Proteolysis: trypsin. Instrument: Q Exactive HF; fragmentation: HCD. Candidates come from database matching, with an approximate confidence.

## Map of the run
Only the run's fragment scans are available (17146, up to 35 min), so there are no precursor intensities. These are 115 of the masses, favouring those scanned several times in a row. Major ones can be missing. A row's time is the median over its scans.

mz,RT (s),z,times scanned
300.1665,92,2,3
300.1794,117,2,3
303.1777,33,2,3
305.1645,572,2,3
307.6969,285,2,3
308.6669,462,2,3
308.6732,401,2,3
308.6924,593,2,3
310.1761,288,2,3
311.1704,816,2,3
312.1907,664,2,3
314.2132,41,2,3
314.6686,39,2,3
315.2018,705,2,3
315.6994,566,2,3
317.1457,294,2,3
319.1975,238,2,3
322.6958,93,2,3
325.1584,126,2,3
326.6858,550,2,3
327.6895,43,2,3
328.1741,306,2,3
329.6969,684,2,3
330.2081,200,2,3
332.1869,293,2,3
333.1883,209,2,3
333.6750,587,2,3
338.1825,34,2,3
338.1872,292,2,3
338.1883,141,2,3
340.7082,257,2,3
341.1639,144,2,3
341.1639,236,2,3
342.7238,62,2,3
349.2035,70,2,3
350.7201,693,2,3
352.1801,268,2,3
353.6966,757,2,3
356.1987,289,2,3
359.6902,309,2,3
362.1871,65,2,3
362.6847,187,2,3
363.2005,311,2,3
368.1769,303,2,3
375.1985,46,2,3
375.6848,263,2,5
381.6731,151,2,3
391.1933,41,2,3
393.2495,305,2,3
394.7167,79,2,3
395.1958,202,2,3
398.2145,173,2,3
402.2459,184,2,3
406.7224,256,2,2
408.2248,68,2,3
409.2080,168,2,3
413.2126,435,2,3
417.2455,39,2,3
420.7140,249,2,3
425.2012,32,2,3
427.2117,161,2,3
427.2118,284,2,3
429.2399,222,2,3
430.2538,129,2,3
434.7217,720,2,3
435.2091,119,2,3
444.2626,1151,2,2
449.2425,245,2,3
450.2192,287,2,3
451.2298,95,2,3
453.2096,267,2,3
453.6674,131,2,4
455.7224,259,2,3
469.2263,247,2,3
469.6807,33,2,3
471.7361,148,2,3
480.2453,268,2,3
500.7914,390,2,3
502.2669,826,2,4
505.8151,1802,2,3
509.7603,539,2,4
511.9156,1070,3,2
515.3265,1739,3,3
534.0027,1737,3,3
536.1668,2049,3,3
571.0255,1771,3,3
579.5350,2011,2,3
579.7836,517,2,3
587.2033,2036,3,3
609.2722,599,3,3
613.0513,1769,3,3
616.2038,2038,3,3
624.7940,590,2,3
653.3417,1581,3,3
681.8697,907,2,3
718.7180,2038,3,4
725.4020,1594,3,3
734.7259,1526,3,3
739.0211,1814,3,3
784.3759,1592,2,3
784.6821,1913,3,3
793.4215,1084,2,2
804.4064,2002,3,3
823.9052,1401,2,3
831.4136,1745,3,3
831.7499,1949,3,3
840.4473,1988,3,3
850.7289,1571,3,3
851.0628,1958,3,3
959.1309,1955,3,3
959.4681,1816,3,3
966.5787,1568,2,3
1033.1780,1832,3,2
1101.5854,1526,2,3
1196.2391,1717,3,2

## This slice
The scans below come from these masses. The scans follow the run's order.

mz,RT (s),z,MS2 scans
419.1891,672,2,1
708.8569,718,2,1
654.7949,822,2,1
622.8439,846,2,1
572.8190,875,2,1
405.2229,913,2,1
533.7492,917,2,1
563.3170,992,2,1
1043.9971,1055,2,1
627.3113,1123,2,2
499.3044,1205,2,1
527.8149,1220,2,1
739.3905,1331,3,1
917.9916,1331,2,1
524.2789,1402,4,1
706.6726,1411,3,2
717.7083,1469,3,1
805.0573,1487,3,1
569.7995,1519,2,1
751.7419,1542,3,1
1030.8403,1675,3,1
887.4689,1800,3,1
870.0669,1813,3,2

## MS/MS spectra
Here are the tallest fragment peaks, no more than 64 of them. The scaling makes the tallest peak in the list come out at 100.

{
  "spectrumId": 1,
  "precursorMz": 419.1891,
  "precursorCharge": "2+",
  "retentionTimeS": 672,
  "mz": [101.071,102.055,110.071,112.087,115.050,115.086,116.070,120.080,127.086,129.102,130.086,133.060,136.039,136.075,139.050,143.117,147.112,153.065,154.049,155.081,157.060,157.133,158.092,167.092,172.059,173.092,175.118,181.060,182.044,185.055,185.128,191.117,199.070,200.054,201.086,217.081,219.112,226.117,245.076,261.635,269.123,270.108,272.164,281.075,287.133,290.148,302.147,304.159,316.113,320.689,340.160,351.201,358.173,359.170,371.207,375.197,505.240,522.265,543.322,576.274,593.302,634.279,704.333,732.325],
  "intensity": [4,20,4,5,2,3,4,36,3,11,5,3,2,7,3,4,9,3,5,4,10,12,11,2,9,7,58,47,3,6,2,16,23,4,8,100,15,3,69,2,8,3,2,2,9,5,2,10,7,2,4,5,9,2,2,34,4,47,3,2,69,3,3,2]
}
Shortlist:
- DEAFAER 0.99
Ion assignments: 217.081: a(2), 245.076: b(2), 593.302: y(5), 175.118: y(1), 522.265: y(4), 120.080: imm(F), 375.197: y(3), 102.055: imm(E), 191.117: AF-CO internal, 219.112: AF internal, 158.092: y(1)-NH3, 304.159: y(2), 287.133: y(2)-NH3, 358.173: y(3)-NH3, 201.086: EA internal, 316.113: b(3), 173.092: EA-CO internal, 290.148: AFA internal, 112.087: imm(R-NH3), 505.240: y(4)-NH3, 704.333: y(6)-H2O, 261.635: y(4)²⁺, 576.274: y(5)-NH3

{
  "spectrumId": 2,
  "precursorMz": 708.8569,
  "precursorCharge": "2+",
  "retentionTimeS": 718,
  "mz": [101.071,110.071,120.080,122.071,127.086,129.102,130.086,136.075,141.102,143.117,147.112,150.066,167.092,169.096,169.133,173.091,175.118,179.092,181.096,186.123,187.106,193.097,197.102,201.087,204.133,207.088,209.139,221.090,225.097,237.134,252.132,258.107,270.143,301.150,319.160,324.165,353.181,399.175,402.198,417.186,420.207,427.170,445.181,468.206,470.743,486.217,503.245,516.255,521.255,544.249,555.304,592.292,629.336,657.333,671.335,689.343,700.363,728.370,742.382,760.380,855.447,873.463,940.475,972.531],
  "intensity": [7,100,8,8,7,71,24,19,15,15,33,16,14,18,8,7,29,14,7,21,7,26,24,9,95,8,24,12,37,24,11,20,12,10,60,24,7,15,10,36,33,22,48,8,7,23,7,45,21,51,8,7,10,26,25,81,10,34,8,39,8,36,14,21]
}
Shortlist:
- GYSHVLAPATTN(deam)GK 0.99
Ion assignments: 110.071: imm(H), 204.133: y(2), 689.343: y(7), 129.102: y(1)-H2O, 319.160: y(3), 544.249: b(5), 445.181: b(4), 516.255: a(5), 760.380: y(8), 225.097: SH internal, 417.186: a(4), 873.463: y(9), 728.370: b(7), 420.207: y(4), 147.112: y(1), 193.097: a(2), 657.333: b(6), 671.335: y(7)-H2O, 237.134: HV internal, 209.139: HV-CO internal, 130.086: y(1)-NH3, 324.165: SHV internal, 197.102: SH-CO internal, 486.217: PATTN(deam) internal, 427.170: b(4)-H2O, 972.531: y(10), 521.255: y(5), 186.123: y(2)-H2O, 136.075: imm(Y), 169.096: AP internal, 141.102: AP-CO internal, 221.090: b(2), 270.143: PAT internal, 252.132: PAT-H2O internal, 629.336: a(6), 402.198: y(4)-H2O, 301.150: y(3)-H2O, 207.088: SH-H2O internal, 555.304: y(11)²⁺, 855.447: y(9)-H2O, 187.106: y(2)-NH3, 173.091: AT internal, 503.245: y(5)-H2O, 592.292: y(6)

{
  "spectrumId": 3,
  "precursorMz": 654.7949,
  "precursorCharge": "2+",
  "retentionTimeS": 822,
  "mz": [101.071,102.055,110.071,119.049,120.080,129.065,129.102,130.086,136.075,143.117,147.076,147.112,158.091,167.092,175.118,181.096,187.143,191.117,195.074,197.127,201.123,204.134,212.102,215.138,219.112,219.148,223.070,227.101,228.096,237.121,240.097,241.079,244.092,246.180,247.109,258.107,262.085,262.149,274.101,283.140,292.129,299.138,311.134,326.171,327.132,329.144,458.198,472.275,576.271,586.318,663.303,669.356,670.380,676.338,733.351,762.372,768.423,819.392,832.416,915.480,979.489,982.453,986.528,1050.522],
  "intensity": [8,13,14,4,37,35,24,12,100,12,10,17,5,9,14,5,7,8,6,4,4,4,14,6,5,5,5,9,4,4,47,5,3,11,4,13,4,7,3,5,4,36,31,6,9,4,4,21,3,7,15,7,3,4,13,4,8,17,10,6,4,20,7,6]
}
Shortlist:
- YYYGVSANESR 0.99
Ion assignments: 136.075: imm(Y), 299.138: a(2), 982.453: y(9), 819.392: y(8), 663.303: y(6), 175.118: y(1), 102.055: imm(E), 327.132: b(2), 262.149: y(2), 158.091: y(1)-NH3, 762.372: y(7), 576.271: y(5)

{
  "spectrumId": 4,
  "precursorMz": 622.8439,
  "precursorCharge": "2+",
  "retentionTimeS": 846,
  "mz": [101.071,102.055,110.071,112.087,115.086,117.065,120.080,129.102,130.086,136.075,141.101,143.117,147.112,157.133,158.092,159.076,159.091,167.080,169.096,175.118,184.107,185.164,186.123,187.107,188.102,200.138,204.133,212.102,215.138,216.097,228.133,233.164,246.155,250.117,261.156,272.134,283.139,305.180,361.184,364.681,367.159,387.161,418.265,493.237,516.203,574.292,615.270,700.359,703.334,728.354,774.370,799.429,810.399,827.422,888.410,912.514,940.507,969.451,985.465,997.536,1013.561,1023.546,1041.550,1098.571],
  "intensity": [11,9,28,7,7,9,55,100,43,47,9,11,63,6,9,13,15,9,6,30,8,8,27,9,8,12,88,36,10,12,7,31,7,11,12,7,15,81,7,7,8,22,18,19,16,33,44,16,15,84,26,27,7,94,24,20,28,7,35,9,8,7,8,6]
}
Shortlist:
- RDDEVIVITGK 0.99
Ion assignments: 129.102: y(1)-H2O, 827.422: b(7), 204.133: y(2), 728.354: b(6), 305.180: y(3), 147.112: y(1), 615.270: b(5), 130.086: y(1)-NH3, 940.507: b(8), 186.123: y(2)-H2O, 799.429: a(7), 387.161: b(3), 912.514: a(8), 418.265: y(4), 516.203: b(4), 700.359: a(6), 159.076: TG internal, 215.138: IT internal, 187.107: y(2)-NH3, 102.055: imm(E), 1041.550: b(9), 1013.561: a(9), 364.681: b(6)²⁺, 272.134: b(2), 810.399: b(7)-NH3, 1023.546: b(9)-H2O, 112.087: imm(R-NH3), 1098.571: b(10)

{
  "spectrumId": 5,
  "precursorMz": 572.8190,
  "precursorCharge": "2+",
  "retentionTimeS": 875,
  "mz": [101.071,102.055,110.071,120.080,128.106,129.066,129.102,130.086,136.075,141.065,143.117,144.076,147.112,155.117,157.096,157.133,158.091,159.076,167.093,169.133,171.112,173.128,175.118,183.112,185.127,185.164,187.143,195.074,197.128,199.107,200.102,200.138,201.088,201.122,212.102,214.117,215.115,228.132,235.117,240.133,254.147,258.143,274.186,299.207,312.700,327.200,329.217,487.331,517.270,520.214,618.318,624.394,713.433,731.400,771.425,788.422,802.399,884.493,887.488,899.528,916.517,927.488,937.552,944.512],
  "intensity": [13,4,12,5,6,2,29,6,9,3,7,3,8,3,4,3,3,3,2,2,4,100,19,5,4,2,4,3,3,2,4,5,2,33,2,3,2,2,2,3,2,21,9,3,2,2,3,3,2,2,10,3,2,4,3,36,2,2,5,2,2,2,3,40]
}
Shortlist:
- TVGVGLTNEVR 0.99
Ion assignments: 173.128: a(2), 944.512: y(9), 788.422: y(7), 201.122: b(2), 129.102: VG-CO internal, 258.143: b(3), 175.118: y(1), 618.318: y(5), 274.186: y(2), 143.117: GL-CO internal, 887.488: y(8), 183.112: b(2)-H2O, 157.096: VG internal, 102.055: imm(E), 731.400: y(6), 171.112: GL internal, 158.091: y(1)-NH3, 214.117: GVG internal, 240.133: b(3)-H2O, 327.200: GVGL internal, 517.270: y(4), 927.488: y(9)-NH3

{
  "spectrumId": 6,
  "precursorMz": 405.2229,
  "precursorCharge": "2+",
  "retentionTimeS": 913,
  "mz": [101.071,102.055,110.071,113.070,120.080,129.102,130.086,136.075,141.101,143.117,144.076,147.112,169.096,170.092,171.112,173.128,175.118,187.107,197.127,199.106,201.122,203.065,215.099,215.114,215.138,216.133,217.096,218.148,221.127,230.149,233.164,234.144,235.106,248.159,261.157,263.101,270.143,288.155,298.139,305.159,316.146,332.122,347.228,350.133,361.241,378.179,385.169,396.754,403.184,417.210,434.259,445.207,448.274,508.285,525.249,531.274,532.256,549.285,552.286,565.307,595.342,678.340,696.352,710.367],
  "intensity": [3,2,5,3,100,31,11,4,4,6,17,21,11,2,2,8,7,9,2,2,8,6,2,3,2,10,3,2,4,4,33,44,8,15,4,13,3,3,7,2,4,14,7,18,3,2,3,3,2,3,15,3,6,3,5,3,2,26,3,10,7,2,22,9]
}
Shortlist:
- LFDSLSK 0.99
Ion assignments: 120.080: imm(F), 234.144: y(2), 233.164: a(2), 129.102: y(1)-H2O, 549.285: y(5), 696.352: y(6), 147.112: y(1), 350.133: FDS internal, 434.259: y(4), 332.122: FDS-H2O internal, 263.101: FD internal, 130.086: y(1)-NH3, 216.133: y(2)-H2O, 173.128: SL-CO internal, 235.106: FD-CO internal, 201.122: SL internal, 347.228: y(3), 203.065: DS internal, 261.157: b(2), 445.207: b(4)-H2O, 288.155: SLS internal, 531.274: y(5)-H2O, 270.143: SLS-H2O internal, 403.184: DSLS internal, 532.256: y(5)-NH3, 678.340: y(6)-H2O

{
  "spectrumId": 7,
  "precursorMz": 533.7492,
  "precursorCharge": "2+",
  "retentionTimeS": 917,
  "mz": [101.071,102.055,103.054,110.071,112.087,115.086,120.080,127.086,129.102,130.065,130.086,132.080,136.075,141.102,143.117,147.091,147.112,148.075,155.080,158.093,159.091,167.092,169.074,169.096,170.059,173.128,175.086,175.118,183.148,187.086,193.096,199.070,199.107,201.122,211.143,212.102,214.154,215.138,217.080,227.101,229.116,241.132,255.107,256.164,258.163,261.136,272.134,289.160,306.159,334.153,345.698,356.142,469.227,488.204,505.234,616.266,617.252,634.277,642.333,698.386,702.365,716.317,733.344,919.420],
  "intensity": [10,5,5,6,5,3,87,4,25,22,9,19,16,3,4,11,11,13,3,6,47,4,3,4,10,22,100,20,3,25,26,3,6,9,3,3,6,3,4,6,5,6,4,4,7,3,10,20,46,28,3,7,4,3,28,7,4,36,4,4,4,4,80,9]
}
Shortlist:
- FWVESENR 0.99
Ion assignments: 120.080: imm(F), 733.344: y(6), 159.091: imm(W), 306.159: a(2), 634.277: y(5), 505.234: y(4), 334.153: b(2), 289.160: y(2), 175.118: y(1), 272.134: y(2)-NH3, 919.420: y(7), 201.122: VE-CO internal, 616.266: y(5)-H2O, 158.093: y(1)-NH3, 102.055: imm(E), 229.116: VE internal, 112.087: imm(R-NH3), 716.317: y(6)-NH3, 617.252: y(5)-NH3, 217.080: ES internal, 199.070: ES-H2O internal, 488.204: y(4)-NH3

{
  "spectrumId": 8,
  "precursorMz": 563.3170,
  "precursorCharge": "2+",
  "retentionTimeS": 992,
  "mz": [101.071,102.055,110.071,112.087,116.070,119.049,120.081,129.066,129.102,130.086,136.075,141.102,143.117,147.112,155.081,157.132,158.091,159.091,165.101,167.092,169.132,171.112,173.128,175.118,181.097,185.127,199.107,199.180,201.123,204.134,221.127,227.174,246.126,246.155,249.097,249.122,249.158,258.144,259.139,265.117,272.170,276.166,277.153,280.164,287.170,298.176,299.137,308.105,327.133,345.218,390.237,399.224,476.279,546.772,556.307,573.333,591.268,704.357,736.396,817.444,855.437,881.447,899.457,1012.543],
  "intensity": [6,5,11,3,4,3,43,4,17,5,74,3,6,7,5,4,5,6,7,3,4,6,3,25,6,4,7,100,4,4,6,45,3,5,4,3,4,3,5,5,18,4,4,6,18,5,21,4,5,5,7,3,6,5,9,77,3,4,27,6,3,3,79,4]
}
Shortlist:
- LIYYPTVTR 0.99
Ion assignments: 199.180: a(2), 899.457: y(7), 573.333: y(5), 136.075: imm(Y), 227.174: b(2), 736.396: y(6), 175.118: y(1), 299.137: YY-CO internal, 287.170: y(5)²⁺, 556.307: y(5)-NH3, 390.237: b(3), 199.107: PT internal, 476.279: y(4), 171.112: PT-CO internal, 181.097: PT-H2O internal, 280.164: PTV-H2O internal, 259.139: y(2)-NH3, 298.176: PTV internal, 327.133: YY internal, 158.091: y(1)-NH3, 249.158: IY-CO internal, 277.153: IY internal, 276.166: y(2), 1012.543: y(8), 201.123: TV internal, 881.447: y(7)-H2O, 399.224: PTVT internal, 173.128: TV-CO internal, 112.087: imm(R-NH3)

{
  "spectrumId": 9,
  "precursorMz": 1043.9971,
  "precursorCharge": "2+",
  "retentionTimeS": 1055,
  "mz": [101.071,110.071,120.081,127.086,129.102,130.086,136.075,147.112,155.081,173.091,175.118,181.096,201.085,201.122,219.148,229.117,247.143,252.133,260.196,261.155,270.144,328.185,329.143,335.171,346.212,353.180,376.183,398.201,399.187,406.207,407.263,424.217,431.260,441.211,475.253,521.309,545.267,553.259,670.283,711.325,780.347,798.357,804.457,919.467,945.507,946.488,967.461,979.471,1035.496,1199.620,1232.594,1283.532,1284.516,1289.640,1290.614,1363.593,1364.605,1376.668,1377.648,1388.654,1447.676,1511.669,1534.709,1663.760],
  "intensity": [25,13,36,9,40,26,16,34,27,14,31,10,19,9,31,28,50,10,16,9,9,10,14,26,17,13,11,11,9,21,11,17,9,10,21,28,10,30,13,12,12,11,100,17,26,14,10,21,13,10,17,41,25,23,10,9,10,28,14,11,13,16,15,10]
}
Shortlist:
- PGPTAESASGPSEDPSVNFLK 0.90
Ion assignments: 804.457: y(7), 1283.532: b(14), 129.102: y(1)-H2O, 120.081: imm(F), 147.112: y(1), 553.259: b(6), 521.309: y(4), 1376.668: y(13), 155.081: b(2), 130.086: y(1)-NH3, 335.171: b(4)-H2O, 1289.640: y(12), 406.207: b(5)-H2O, 201.085: AE internal, 424.217: b(5), 260.196: y(2), 173.091: TA internal, 329.143: SGPS internal, 353.180: b(4), 780.347: b(9)-H2O, 711.325: b(8), 398.201: PSVN internal, 407.263: y(3), 798.357: b(9), 545.267: PSVNF internal, 252.133: b(3), 1663.760: y(16), 399.187: PTAE internal, 270.144: PTA internal, 127.086: a(2)

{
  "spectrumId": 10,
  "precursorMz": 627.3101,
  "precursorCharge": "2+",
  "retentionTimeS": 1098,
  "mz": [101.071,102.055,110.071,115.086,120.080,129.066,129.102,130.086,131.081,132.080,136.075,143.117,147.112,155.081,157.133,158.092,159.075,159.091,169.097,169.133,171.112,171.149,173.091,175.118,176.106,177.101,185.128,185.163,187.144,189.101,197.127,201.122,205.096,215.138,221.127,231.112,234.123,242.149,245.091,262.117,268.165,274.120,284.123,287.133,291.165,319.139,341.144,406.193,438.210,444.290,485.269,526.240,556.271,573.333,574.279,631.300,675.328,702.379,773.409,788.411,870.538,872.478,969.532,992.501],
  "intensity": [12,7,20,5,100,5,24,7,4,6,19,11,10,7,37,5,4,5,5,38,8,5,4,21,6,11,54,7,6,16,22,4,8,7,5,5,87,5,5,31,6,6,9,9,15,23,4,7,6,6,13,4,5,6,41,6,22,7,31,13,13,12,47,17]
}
Shortlist:
- GFGFITPQDGSK 0.75
- none of these 0.25
Ion assignments: 120.080: imm(F), 234.123: a(3), 262.117: b(3), 129.102: y(1)-H2O, 992.501: y(9), 291.165: y(3), 101.071: imm(Q), 177.101: a(2), 147.112: y(1), 205.096: b(2), 406.193: y(4), 130.086: y(1)-NH3, 631.300: y(6), 341.144: PQD internal

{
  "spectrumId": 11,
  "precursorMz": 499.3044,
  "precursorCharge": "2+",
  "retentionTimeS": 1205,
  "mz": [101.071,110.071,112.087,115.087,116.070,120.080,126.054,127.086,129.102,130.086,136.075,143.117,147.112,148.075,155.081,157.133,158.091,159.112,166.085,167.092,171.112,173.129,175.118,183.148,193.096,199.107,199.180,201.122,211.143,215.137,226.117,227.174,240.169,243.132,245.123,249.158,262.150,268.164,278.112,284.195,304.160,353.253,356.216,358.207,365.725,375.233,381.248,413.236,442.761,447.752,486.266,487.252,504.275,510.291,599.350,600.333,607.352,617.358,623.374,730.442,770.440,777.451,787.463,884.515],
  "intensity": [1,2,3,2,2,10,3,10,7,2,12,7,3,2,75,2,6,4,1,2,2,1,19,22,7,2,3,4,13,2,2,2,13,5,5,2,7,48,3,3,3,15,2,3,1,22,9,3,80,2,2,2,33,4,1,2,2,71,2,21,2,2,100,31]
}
Shortlist:
- LPGILELSR 0.99
Ion assignments: 787.463: y(7), 442.761: y(8)²⁺, 155.081: PG internal, 617.358: y(5), 268.164: b(3), 504.275: y(4), 884.515: y(8), 375.233: y(3), 183.148: a(2), 730.442: y(6), 175.118: y(1), 353.253: a(4), 240.169: a(3), 211.143: b(2), 127.086: PG-CO internal, 381.248: b(4), 143.117: GI-CO internal, 262.150: y(2), 158.091: y(1)-NH3, 245.123: y(2)-NH3, 243.132: LE internal, 201.122: LS internal, 510.291: PGILE internal, 284.195: GIL internal, 199.180: IL-CO internal, 112.087: imm(R-NH3), 358.207: y(3)-NH3, 413.236: GILE internal, 215.137: LE-CO internal, 171.112: GI internal, 356.216: ILE internal, 227.174: IL internal, 770.440: y(7)-NH3, 600.333: y(5)-NH3, 486.266: y(4)-H2O, 487.252: y(4)-NH3, 623.374: b(6), 599.350: y(5)-H2O, 173.129: LS-CO internal, 365.725: y(6)²⁺

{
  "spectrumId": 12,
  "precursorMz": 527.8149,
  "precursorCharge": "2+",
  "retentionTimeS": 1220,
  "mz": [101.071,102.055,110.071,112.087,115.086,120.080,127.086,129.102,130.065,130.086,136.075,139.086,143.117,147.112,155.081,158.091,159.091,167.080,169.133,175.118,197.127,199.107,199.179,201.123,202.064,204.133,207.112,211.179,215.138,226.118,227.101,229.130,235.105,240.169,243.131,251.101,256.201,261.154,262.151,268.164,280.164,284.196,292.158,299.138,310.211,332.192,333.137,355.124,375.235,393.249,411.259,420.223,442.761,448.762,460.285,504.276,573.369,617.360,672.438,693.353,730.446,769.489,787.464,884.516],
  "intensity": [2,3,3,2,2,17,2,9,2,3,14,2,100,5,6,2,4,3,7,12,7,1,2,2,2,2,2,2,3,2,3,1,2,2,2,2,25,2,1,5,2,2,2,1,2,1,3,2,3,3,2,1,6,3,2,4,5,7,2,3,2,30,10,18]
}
Relative to scan 11, this peptide measures about 57.02 Da heavier. Recurring here: that scan's y(2), y(3), y(4), y(5), y(6), y(7), y(8) and y(8)²⁺. Moved by the same mass: that scan's b(2) to 268.164.
Shortlist:
- (cam)-LPGILELSR 0.85
- none of these 0.15
Ion assignments: 143.117: a(1), 884.516: y(8), 175.118: y(1), 787.464: y(7), 617.360: y(5), 155.081: PG internal, 442.761: y(8)²⁺, 268.164: b(2), 504.276: y(4), 102.055: imm(E), 215.138: LE-CO internal, 375.235: y(3), 158.091: y(1)-NH3, 730.446: y(6), 284.196: GIL internal, 201.123: LS internal, 240.169: a(2), 243.131: LE internal, 127.086: PG-CO internal, 112.087: imm(R-NH3), 262.151: y(2)

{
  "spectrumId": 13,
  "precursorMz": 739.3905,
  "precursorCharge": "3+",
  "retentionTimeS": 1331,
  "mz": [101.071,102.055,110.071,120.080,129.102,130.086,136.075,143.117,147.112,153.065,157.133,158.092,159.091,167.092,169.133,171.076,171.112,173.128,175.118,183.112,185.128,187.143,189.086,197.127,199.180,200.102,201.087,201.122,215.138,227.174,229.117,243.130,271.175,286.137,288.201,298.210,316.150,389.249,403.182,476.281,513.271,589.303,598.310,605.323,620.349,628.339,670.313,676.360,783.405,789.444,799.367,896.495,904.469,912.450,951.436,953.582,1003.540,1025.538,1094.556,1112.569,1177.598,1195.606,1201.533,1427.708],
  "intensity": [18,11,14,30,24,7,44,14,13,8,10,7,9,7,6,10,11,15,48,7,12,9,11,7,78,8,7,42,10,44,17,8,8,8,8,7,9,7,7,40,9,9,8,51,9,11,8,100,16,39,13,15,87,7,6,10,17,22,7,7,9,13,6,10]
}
Shortlist:
- LLAQGHYLESTVDIAESTLR 0.99
Ion assignments: 676.360: y(6), 904.469: y(8), 199.180: a(2), 605.323: y(5), 175.118: y(1), 227.174: b(2), 136.075: imm(Y), 201.122: TV internal, 476.281: y(4), 789.444: y(7), 1025.538: b(9), 101.071: imm(Q), 229.117: DI internal, 1003.540: y(9), 783.405: b(7), 896.495: b(8), 173.128: TV-CO internal, 110.071: imm(H), 1195.606: b(11)-H2O, 185.128: LA internal, 102.055: imm(E), 189.086: ST internal, 171.076: ST-H2O internal, 1427.708: b(13), 215.138: TL internal, 157.133: LA-CO internal, 620.349: b(6), 316.150: TVD internal, 513.271: b(9)²⁺, 187.143: TL-CO internal, 288.201: y(2), 200.102: AQ internal, 598.310: b(11)-H2O²⁺, 271.175: y(2)-NH3, 183.112: TV-H2O internal, 298.210: b(3), 389.249: y(3), 1112.569: b(10), 201.087: AE internal, 158.092: y(1)-NH3, 1094.556: b(10)-H2O, 403.182: STVD internal, 197.127: TL-H2O internal

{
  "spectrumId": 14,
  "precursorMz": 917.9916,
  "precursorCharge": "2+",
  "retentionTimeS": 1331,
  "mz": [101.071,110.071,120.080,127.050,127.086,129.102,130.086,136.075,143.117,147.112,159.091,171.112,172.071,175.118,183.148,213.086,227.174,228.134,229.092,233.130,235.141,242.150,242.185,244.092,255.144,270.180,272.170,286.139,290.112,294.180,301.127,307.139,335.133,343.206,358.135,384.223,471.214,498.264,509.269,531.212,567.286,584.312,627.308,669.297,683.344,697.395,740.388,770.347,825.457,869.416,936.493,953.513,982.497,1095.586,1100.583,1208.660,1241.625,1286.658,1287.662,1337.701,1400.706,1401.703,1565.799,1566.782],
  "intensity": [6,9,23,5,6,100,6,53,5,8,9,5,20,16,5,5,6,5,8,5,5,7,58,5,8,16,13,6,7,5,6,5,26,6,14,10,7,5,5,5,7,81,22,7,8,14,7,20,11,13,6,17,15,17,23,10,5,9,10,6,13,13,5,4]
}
Shortlist:
- (cam)-VLNNEIILVTC(cam)GSAFK 0.70
- none of these 0.30
Ion assignments: 129.102: a(1), 242.185: a(2), 120.080: imm(F), 627.308: b(5), 770.347: y(7), 1095.586: y(10), 270.180: b(2), 982.497: y(9), 358.135: NNE internal, 869.416: y(8), 384.223: b(3), 1208.660: y(11), 229.092: NN internal, 147.112: y(1), 669.297: y(6), 471.214: LNNE internal, 740.388: b(6), 130.086: y(1)-NH3, 1337.701: y(12), 227.174: II internal, 294.180: y(2), 244.092: NE internal, 228.134: LN internal, 498.264: b(4), 1565.799: y(14), 509.269: y(5)

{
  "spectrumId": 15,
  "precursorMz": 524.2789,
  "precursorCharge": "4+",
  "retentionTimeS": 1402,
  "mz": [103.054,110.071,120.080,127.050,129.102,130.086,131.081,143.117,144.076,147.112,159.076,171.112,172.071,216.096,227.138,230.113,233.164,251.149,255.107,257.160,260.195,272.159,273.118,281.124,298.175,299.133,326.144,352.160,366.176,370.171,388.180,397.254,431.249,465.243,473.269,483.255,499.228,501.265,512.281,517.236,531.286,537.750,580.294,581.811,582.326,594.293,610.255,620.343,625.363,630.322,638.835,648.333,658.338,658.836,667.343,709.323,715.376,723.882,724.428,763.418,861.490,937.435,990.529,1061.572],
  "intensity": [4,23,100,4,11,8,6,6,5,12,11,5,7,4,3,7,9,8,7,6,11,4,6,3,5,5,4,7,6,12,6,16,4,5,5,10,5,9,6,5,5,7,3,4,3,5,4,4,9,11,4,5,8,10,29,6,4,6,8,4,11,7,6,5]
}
Shortlist:
- TGISAAFIGNTAEHVIDHLK 0.99
Ion assignments: 120.080: imm(F), 667.343: y(12)²⁺, 110.071: imm(H), 397.254: y(3), 147.112: y(1), 861.490: y(7), 260.195: y(2), 630.322: b(7)-H2O, 159.076: b(2), 129.102: y(1)-H2O, 658.836: y(12)-NH3²⁺, 483.255: b(6)-H2O, 501.265: b(6), 625.363: y(5), 251.149: HL internal, 724.428: y(6), 130.086: y(1)-NH3, 658.338: y(12)-H2O²⁺, 230.113: SAA internal, 172.071: GN internal, 255.107: GNT-H2O internal, 512.281: y(4), 723.882: y(13)²⁺, 273.118: GNT internal, 131.081: a(2), 990.529: y(8), 366.176: EHV internal, 143.117: GI-CO internal, 465.243: HVID internal, 1061.572: y(9), 473.269: a(6), 531.286: y(9)²⁺, 144.076: GN-CO internal, 648.333: b(7), 171.112: GI internal, 431.249: y(7)²⁺, 715.376: y(13)-NH3²⁺, 638.835: y(11)²⁺, 581.811: y(10)²⁺, 272.159: b(3), 216.096: NT internal

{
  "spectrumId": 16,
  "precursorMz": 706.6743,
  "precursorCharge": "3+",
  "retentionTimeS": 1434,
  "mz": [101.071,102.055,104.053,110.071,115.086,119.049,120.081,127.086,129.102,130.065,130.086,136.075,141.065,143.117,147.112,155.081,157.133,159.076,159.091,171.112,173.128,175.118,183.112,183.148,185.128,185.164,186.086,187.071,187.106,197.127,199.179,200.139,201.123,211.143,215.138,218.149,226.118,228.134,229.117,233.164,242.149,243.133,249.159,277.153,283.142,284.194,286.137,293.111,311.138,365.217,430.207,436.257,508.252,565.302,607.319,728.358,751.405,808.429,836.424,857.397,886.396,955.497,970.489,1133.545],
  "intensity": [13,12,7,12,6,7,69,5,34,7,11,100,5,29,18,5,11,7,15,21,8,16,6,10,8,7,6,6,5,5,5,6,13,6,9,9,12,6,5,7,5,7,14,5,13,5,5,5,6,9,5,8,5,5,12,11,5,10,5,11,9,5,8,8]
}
Shortlist:
- FGPQLNNDVYLEYEAFAK 0.99
Ion assignments: 136.075: imm(Y), 120.081: imm(F), 129.102: y(1)-H2O, 147.112: y(1), 249.159: YL-CO internal, 101.071: imm(Q), 201.123: y(2)-NH3, 283.142: GPQ internal, 102.055: imm(E), 226.118: PQ internal, 728.358: y(6), 130.086: y(1)-NH3, 857.397: y(7), 365.217: y(3), 218.149: y(2), 215.138: LE-CO internal, 886.396: b(8), 970.489: y(8), 436.257: y(4), 1133.545: y(9), 243.133: LE internal, 200.139: y(2)-H2O, 183.112: y(3)²⁺, 228.134: LN internal, 242.149: QL internal, 293.111: EY internal, 277.153: YL internal, 127.086: GP-CO internal, 565.302: y(5), 155.081: GP internal, 430.207: b(4)

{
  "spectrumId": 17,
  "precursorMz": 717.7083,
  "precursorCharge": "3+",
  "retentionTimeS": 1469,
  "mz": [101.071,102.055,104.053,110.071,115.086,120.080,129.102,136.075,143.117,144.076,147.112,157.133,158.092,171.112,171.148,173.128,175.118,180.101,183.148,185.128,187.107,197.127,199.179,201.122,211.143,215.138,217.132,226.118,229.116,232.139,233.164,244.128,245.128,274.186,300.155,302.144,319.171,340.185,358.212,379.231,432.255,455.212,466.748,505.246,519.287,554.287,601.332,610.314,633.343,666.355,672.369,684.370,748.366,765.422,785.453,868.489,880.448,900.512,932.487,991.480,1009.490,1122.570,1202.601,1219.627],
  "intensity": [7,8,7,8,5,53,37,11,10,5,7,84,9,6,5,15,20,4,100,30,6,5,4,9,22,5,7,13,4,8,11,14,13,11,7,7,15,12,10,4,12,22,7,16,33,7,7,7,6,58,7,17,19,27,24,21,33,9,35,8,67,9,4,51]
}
Shortlist: unidentified

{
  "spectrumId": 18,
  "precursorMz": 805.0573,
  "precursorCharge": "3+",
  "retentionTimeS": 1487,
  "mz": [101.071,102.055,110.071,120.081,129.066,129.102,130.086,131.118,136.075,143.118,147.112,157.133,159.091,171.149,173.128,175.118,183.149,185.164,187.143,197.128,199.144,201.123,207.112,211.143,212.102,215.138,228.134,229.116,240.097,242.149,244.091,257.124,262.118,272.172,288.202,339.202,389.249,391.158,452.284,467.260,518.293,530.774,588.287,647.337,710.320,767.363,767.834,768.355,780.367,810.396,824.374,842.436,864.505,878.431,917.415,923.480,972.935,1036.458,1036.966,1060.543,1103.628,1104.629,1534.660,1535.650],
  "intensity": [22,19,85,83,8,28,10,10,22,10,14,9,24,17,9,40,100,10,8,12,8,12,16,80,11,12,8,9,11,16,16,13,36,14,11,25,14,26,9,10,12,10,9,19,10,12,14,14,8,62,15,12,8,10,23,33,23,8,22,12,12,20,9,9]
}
Shortlist:
- LPIQQWLDEDDHLYEETLR 0.99
Ion assignments: 183.149: a(2), 110.071: imm(H), 211.143: b(2), 810.396: y(6), 175.118: y(1), 923.480: y(7), 339.202: PIQ internal, 159.091: imm(W), 917.415: y(14)²⁺, 972.935: y(15)-NH3²⁺, 136.075: imm(Y), 101.071: imm(Q), 1036.966: y(16)-NH3²⁺, 647.337: y(5), 102.055: imm(E), 242.149: IQ internal, 824.374: y(13)²⁺, 767.834: y(12)²⁺, 389.249: y(3), 257.124: QQ internal, 197.128: TL-H2O internal, 518.293: y(4), 201.123: LD-CO internal, 1060.543: y(8), 767.363: y(18)³⁺, 215.138: TL internal, 288.202: y(2), 710.320: y(11)²⁺, 530.774: y(8)²⁺, 467.260: PIQQ internal, 229.116: LD internal, 452.284: b(4), 1534.660: y(12), 588.287: y(9)²⁺, 187.143: TL-CO internal

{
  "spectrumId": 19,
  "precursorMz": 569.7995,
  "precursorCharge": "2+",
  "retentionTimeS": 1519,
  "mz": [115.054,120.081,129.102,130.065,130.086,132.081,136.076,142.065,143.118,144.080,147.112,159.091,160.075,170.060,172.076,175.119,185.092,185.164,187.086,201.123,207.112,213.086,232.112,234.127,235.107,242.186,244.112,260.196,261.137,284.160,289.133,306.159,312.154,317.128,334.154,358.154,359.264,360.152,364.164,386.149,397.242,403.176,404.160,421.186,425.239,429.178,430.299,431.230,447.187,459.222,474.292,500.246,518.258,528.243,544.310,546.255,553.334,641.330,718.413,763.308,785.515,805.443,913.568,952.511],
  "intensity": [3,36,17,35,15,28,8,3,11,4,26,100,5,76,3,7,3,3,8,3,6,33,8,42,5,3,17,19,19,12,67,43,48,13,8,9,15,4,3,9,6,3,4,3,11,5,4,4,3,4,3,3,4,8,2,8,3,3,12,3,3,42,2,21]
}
Shortlist:
- WFSFPDVLK 0.99
Ion assignments: 159.091: imm(W), 312.154: PDV internal, 306.159: a(2), 805.443: y(7), 120.081: imm(F), 147.112: y(1), 952.511: y(8), 260.196: y(2), 129.102: y(1)-H2O, 130.086: y(1)-NH3, 359.264: y(3), 718.413: y(6), 425.239: PDVL internal, 334.154: b(2), 459.222: FPDV internal, 360.152: FPD internal, 242.186: y(2)-H2O, 447.187: SFPD internal, 553.334: y(5)-H2O, 403.176: b(3)-H2O, 474.292: y(4), 421.186: b(3)

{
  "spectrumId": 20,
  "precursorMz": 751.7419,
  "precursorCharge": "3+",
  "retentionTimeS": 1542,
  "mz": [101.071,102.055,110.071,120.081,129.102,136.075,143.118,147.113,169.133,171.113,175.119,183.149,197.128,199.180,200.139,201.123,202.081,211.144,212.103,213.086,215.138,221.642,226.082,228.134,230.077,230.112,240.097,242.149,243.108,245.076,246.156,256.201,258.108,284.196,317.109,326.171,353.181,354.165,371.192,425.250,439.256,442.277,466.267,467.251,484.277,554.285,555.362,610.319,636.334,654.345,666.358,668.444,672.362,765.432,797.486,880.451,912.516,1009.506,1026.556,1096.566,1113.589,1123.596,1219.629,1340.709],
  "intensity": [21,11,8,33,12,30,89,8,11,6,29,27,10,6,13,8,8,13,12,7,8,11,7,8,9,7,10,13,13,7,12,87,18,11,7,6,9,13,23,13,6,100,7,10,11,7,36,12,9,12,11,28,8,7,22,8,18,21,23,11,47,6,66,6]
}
Shortlist:
- QELLSTLQNLSNDELLPVAR 0.99
Ion assignments: 442.277: y(4), 143.118: VA-CO internal, 1113.589: y(10), 555.362: y(5), 175.119: y(1), 668.444: y(6), 183.149: LP-CO internal, 371.192: b(3), 1026.556: y(9), 797.486: y(7), 101.071: a(1), 258.108: b(2), 912.516: y(8), 425.250: y(4)-NH3, 200.139: NL-CO internal, 211.144: LP internal, 243.108: QN internal, 242.149: LQ internal, 354.165: b(3)-NH3, 246.156: y(2), 654.345: b(6)-H2O, 221.642: y(4)²⁺, 484.277: b(4), 169.133: PV-CO internal, 102.055: imm(E), 1096.566: y(10)-NH3, 240.097: b(2)-H2O, 197.128: PV internal, 467.251: b(4)-NH3, 353.181: b(3)-H2O, 230.077: ND internal, 228.134: NL internal, 201.123: LS internal, 202.081: SN internal, 672.362: b(6), 215.138: TL internal, 230.112: a(2), 245.076: DE internal, 317.109: SND internal, 466.267: b(4)-H2O, 554.285: b(5)-NH3, 1340.709: y(12), 1123.596: b(10)-NH3, 171.113: VA internal

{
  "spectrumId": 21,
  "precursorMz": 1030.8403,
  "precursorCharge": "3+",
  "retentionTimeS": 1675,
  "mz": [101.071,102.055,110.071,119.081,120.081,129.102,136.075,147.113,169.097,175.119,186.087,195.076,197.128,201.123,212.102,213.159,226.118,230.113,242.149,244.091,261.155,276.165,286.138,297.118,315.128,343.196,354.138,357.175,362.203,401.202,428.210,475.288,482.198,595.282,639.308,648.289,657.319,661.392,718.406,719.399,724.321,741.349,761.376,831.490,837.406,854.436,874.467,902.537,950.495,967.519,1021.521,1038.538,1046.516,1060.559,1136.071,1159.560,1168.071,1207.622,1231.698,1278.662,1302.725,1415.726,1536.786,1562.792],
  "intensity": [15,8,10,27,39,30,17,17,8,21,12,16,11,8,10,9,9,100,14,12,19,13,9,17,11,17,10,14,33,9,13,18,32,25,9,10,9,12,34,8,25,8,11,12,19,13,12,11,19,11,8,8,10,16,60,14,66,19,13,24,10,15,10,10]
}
Shortlist:
- TQLQDAVPM(ox)TLGQEFHAFSVLLNEETR 0.99
Ion assignments: 230.113: b(2), 1168.071: y(20)²⁺, 1136.071: y(20)-CH4SO²⁺, 120.081: imm(F), 1278.662: y(11), 175.119: y(1), 1207.622: y(10), 343.196: b(3), 1060.559: y(9), 1415.726: y(12), 101.071: imm(Q), 357.175: LQD internal, 1159.560: y(20)-NH3²⁺, 276.165: y(2), 428.210: LQDA internal, 874.467: y(7), 761.376: y(6), 315.128: QDA internal, 1562.792: y(13), 212.102: b(2)-H2O, 110.071: imm(H), 648.289: y(5), 657.319: b(6), 639.308: b(6)-H2O, 286.138: DAV internal, 102.055: imm(E)

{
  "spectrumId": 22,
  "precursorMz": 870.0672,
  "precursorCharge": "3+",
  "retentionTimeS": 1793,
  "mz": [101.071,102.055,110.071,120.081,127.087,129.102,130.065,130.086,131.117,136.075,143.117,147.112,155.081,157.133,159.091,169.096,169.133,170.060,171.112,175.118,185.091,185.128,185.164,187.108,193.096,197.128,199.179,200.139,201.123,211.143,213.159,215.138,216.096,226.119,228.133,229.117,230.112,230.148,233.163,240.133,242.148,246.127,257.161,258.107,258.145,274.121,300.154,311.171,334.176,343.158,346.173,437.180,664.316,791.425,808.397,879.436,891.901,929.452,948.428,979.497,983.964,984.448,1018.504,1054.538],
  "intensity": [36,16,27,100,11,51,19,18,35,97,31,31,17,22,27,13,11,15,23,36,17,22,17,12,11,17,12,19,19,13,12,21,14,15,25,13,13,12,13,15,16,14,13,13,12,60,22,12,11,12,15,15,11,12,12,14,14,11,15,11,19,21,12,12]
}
Shortlist: no confident match

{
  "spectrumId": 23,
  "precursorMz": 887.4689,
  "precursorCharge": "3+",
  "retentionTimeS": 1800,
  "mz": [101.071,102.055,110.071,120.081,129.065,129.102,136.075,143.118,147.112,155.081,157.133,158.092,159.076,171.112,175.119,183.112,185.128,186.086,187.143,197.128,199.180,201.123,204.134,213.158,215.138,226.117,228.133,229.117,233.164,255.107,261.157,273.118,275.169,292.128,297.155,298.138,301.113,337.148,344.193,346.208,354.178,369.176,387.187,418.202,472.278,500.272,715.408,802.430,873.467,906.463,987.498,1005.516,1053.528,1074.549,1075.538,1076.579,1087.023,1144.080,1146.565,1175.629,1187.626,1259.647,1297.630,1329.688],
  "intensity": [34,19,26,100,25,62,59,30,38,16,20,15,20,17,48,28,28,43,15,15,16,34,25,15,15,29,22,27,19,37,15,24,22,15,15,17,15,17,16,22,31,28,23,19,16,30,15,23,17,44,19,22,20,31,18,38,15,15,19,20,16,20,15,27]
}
Shortlist:
- DLSALLGGETNFIAALSNASALLNER 0.45
- DLSALLGGETNFIAALSNASALINER 0.45
Ion assignments, assuming the first: 120.081: imm(F), 175.119: y(1), 255.107: SNA-H2O internal, 201.123: a(2), 1074.549: y(10), 500.272: b(5), 369.176: b(4)-H2O, 229.117: b(2), 1329.688: y(13), 273.118: SNA internal, 802.430: y(7), 387.187: b(4), 228.133: LGG internal, 1053.528: b(11)-H2O, 418.202: y(3), 102.055: imm(E), 987.498: y(19)-NH3²⁺, 298.138: b(3)-H2O, 873.467: y(8), 1187.626: y(11), 158.092: y(1)-NH3, 715.408: y(6)

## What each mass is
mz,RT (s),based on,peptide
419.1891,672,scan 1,DEAFAER
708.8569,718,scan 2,GYSHVLAPATTN(deam)GK
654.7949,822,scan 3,YYYGVSANESR
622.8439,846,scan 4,RDDEVIVITGK
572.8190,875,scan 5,TVGVGLTNEVR
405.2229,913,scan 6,LFDSLSK
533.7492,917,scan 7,FWVESENR
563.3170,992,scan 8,LIYYPTVTR
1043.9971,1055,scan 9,PGPTAESASGPSEDPSVNFLK
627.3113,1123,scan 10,GFGFITPQDGSK (uncertain)
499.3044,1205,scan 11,LPGILELSR
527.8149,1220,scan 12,(cam)-LPGILELSR
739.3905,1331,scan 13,LLAQGHYLESTVDIAESTLR
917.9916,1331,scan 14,(cam)-VLNNEIILVTC(cam)GSAFK (uncertain)
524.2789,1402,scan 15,TGISAAFIGNTAEHVIDHLK
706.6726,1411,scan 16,FGPQLNNDVYLEYEAFAK
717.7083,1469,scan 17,unlabelled
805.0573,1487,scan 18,LPIQQWLDEDDHLYEETLR
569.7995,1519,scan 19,WFSFPDVLK
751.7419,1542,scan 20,QELLSTLQNLSNDELLPVAR
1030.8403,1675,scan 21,TQLQDAVPM(ox)TLGQEFHAFSVLLNEETR
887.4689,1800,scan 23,DLSALLGGETNFIAALSNASALLNER (I or L uncertain)
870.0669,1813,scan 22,unlabelled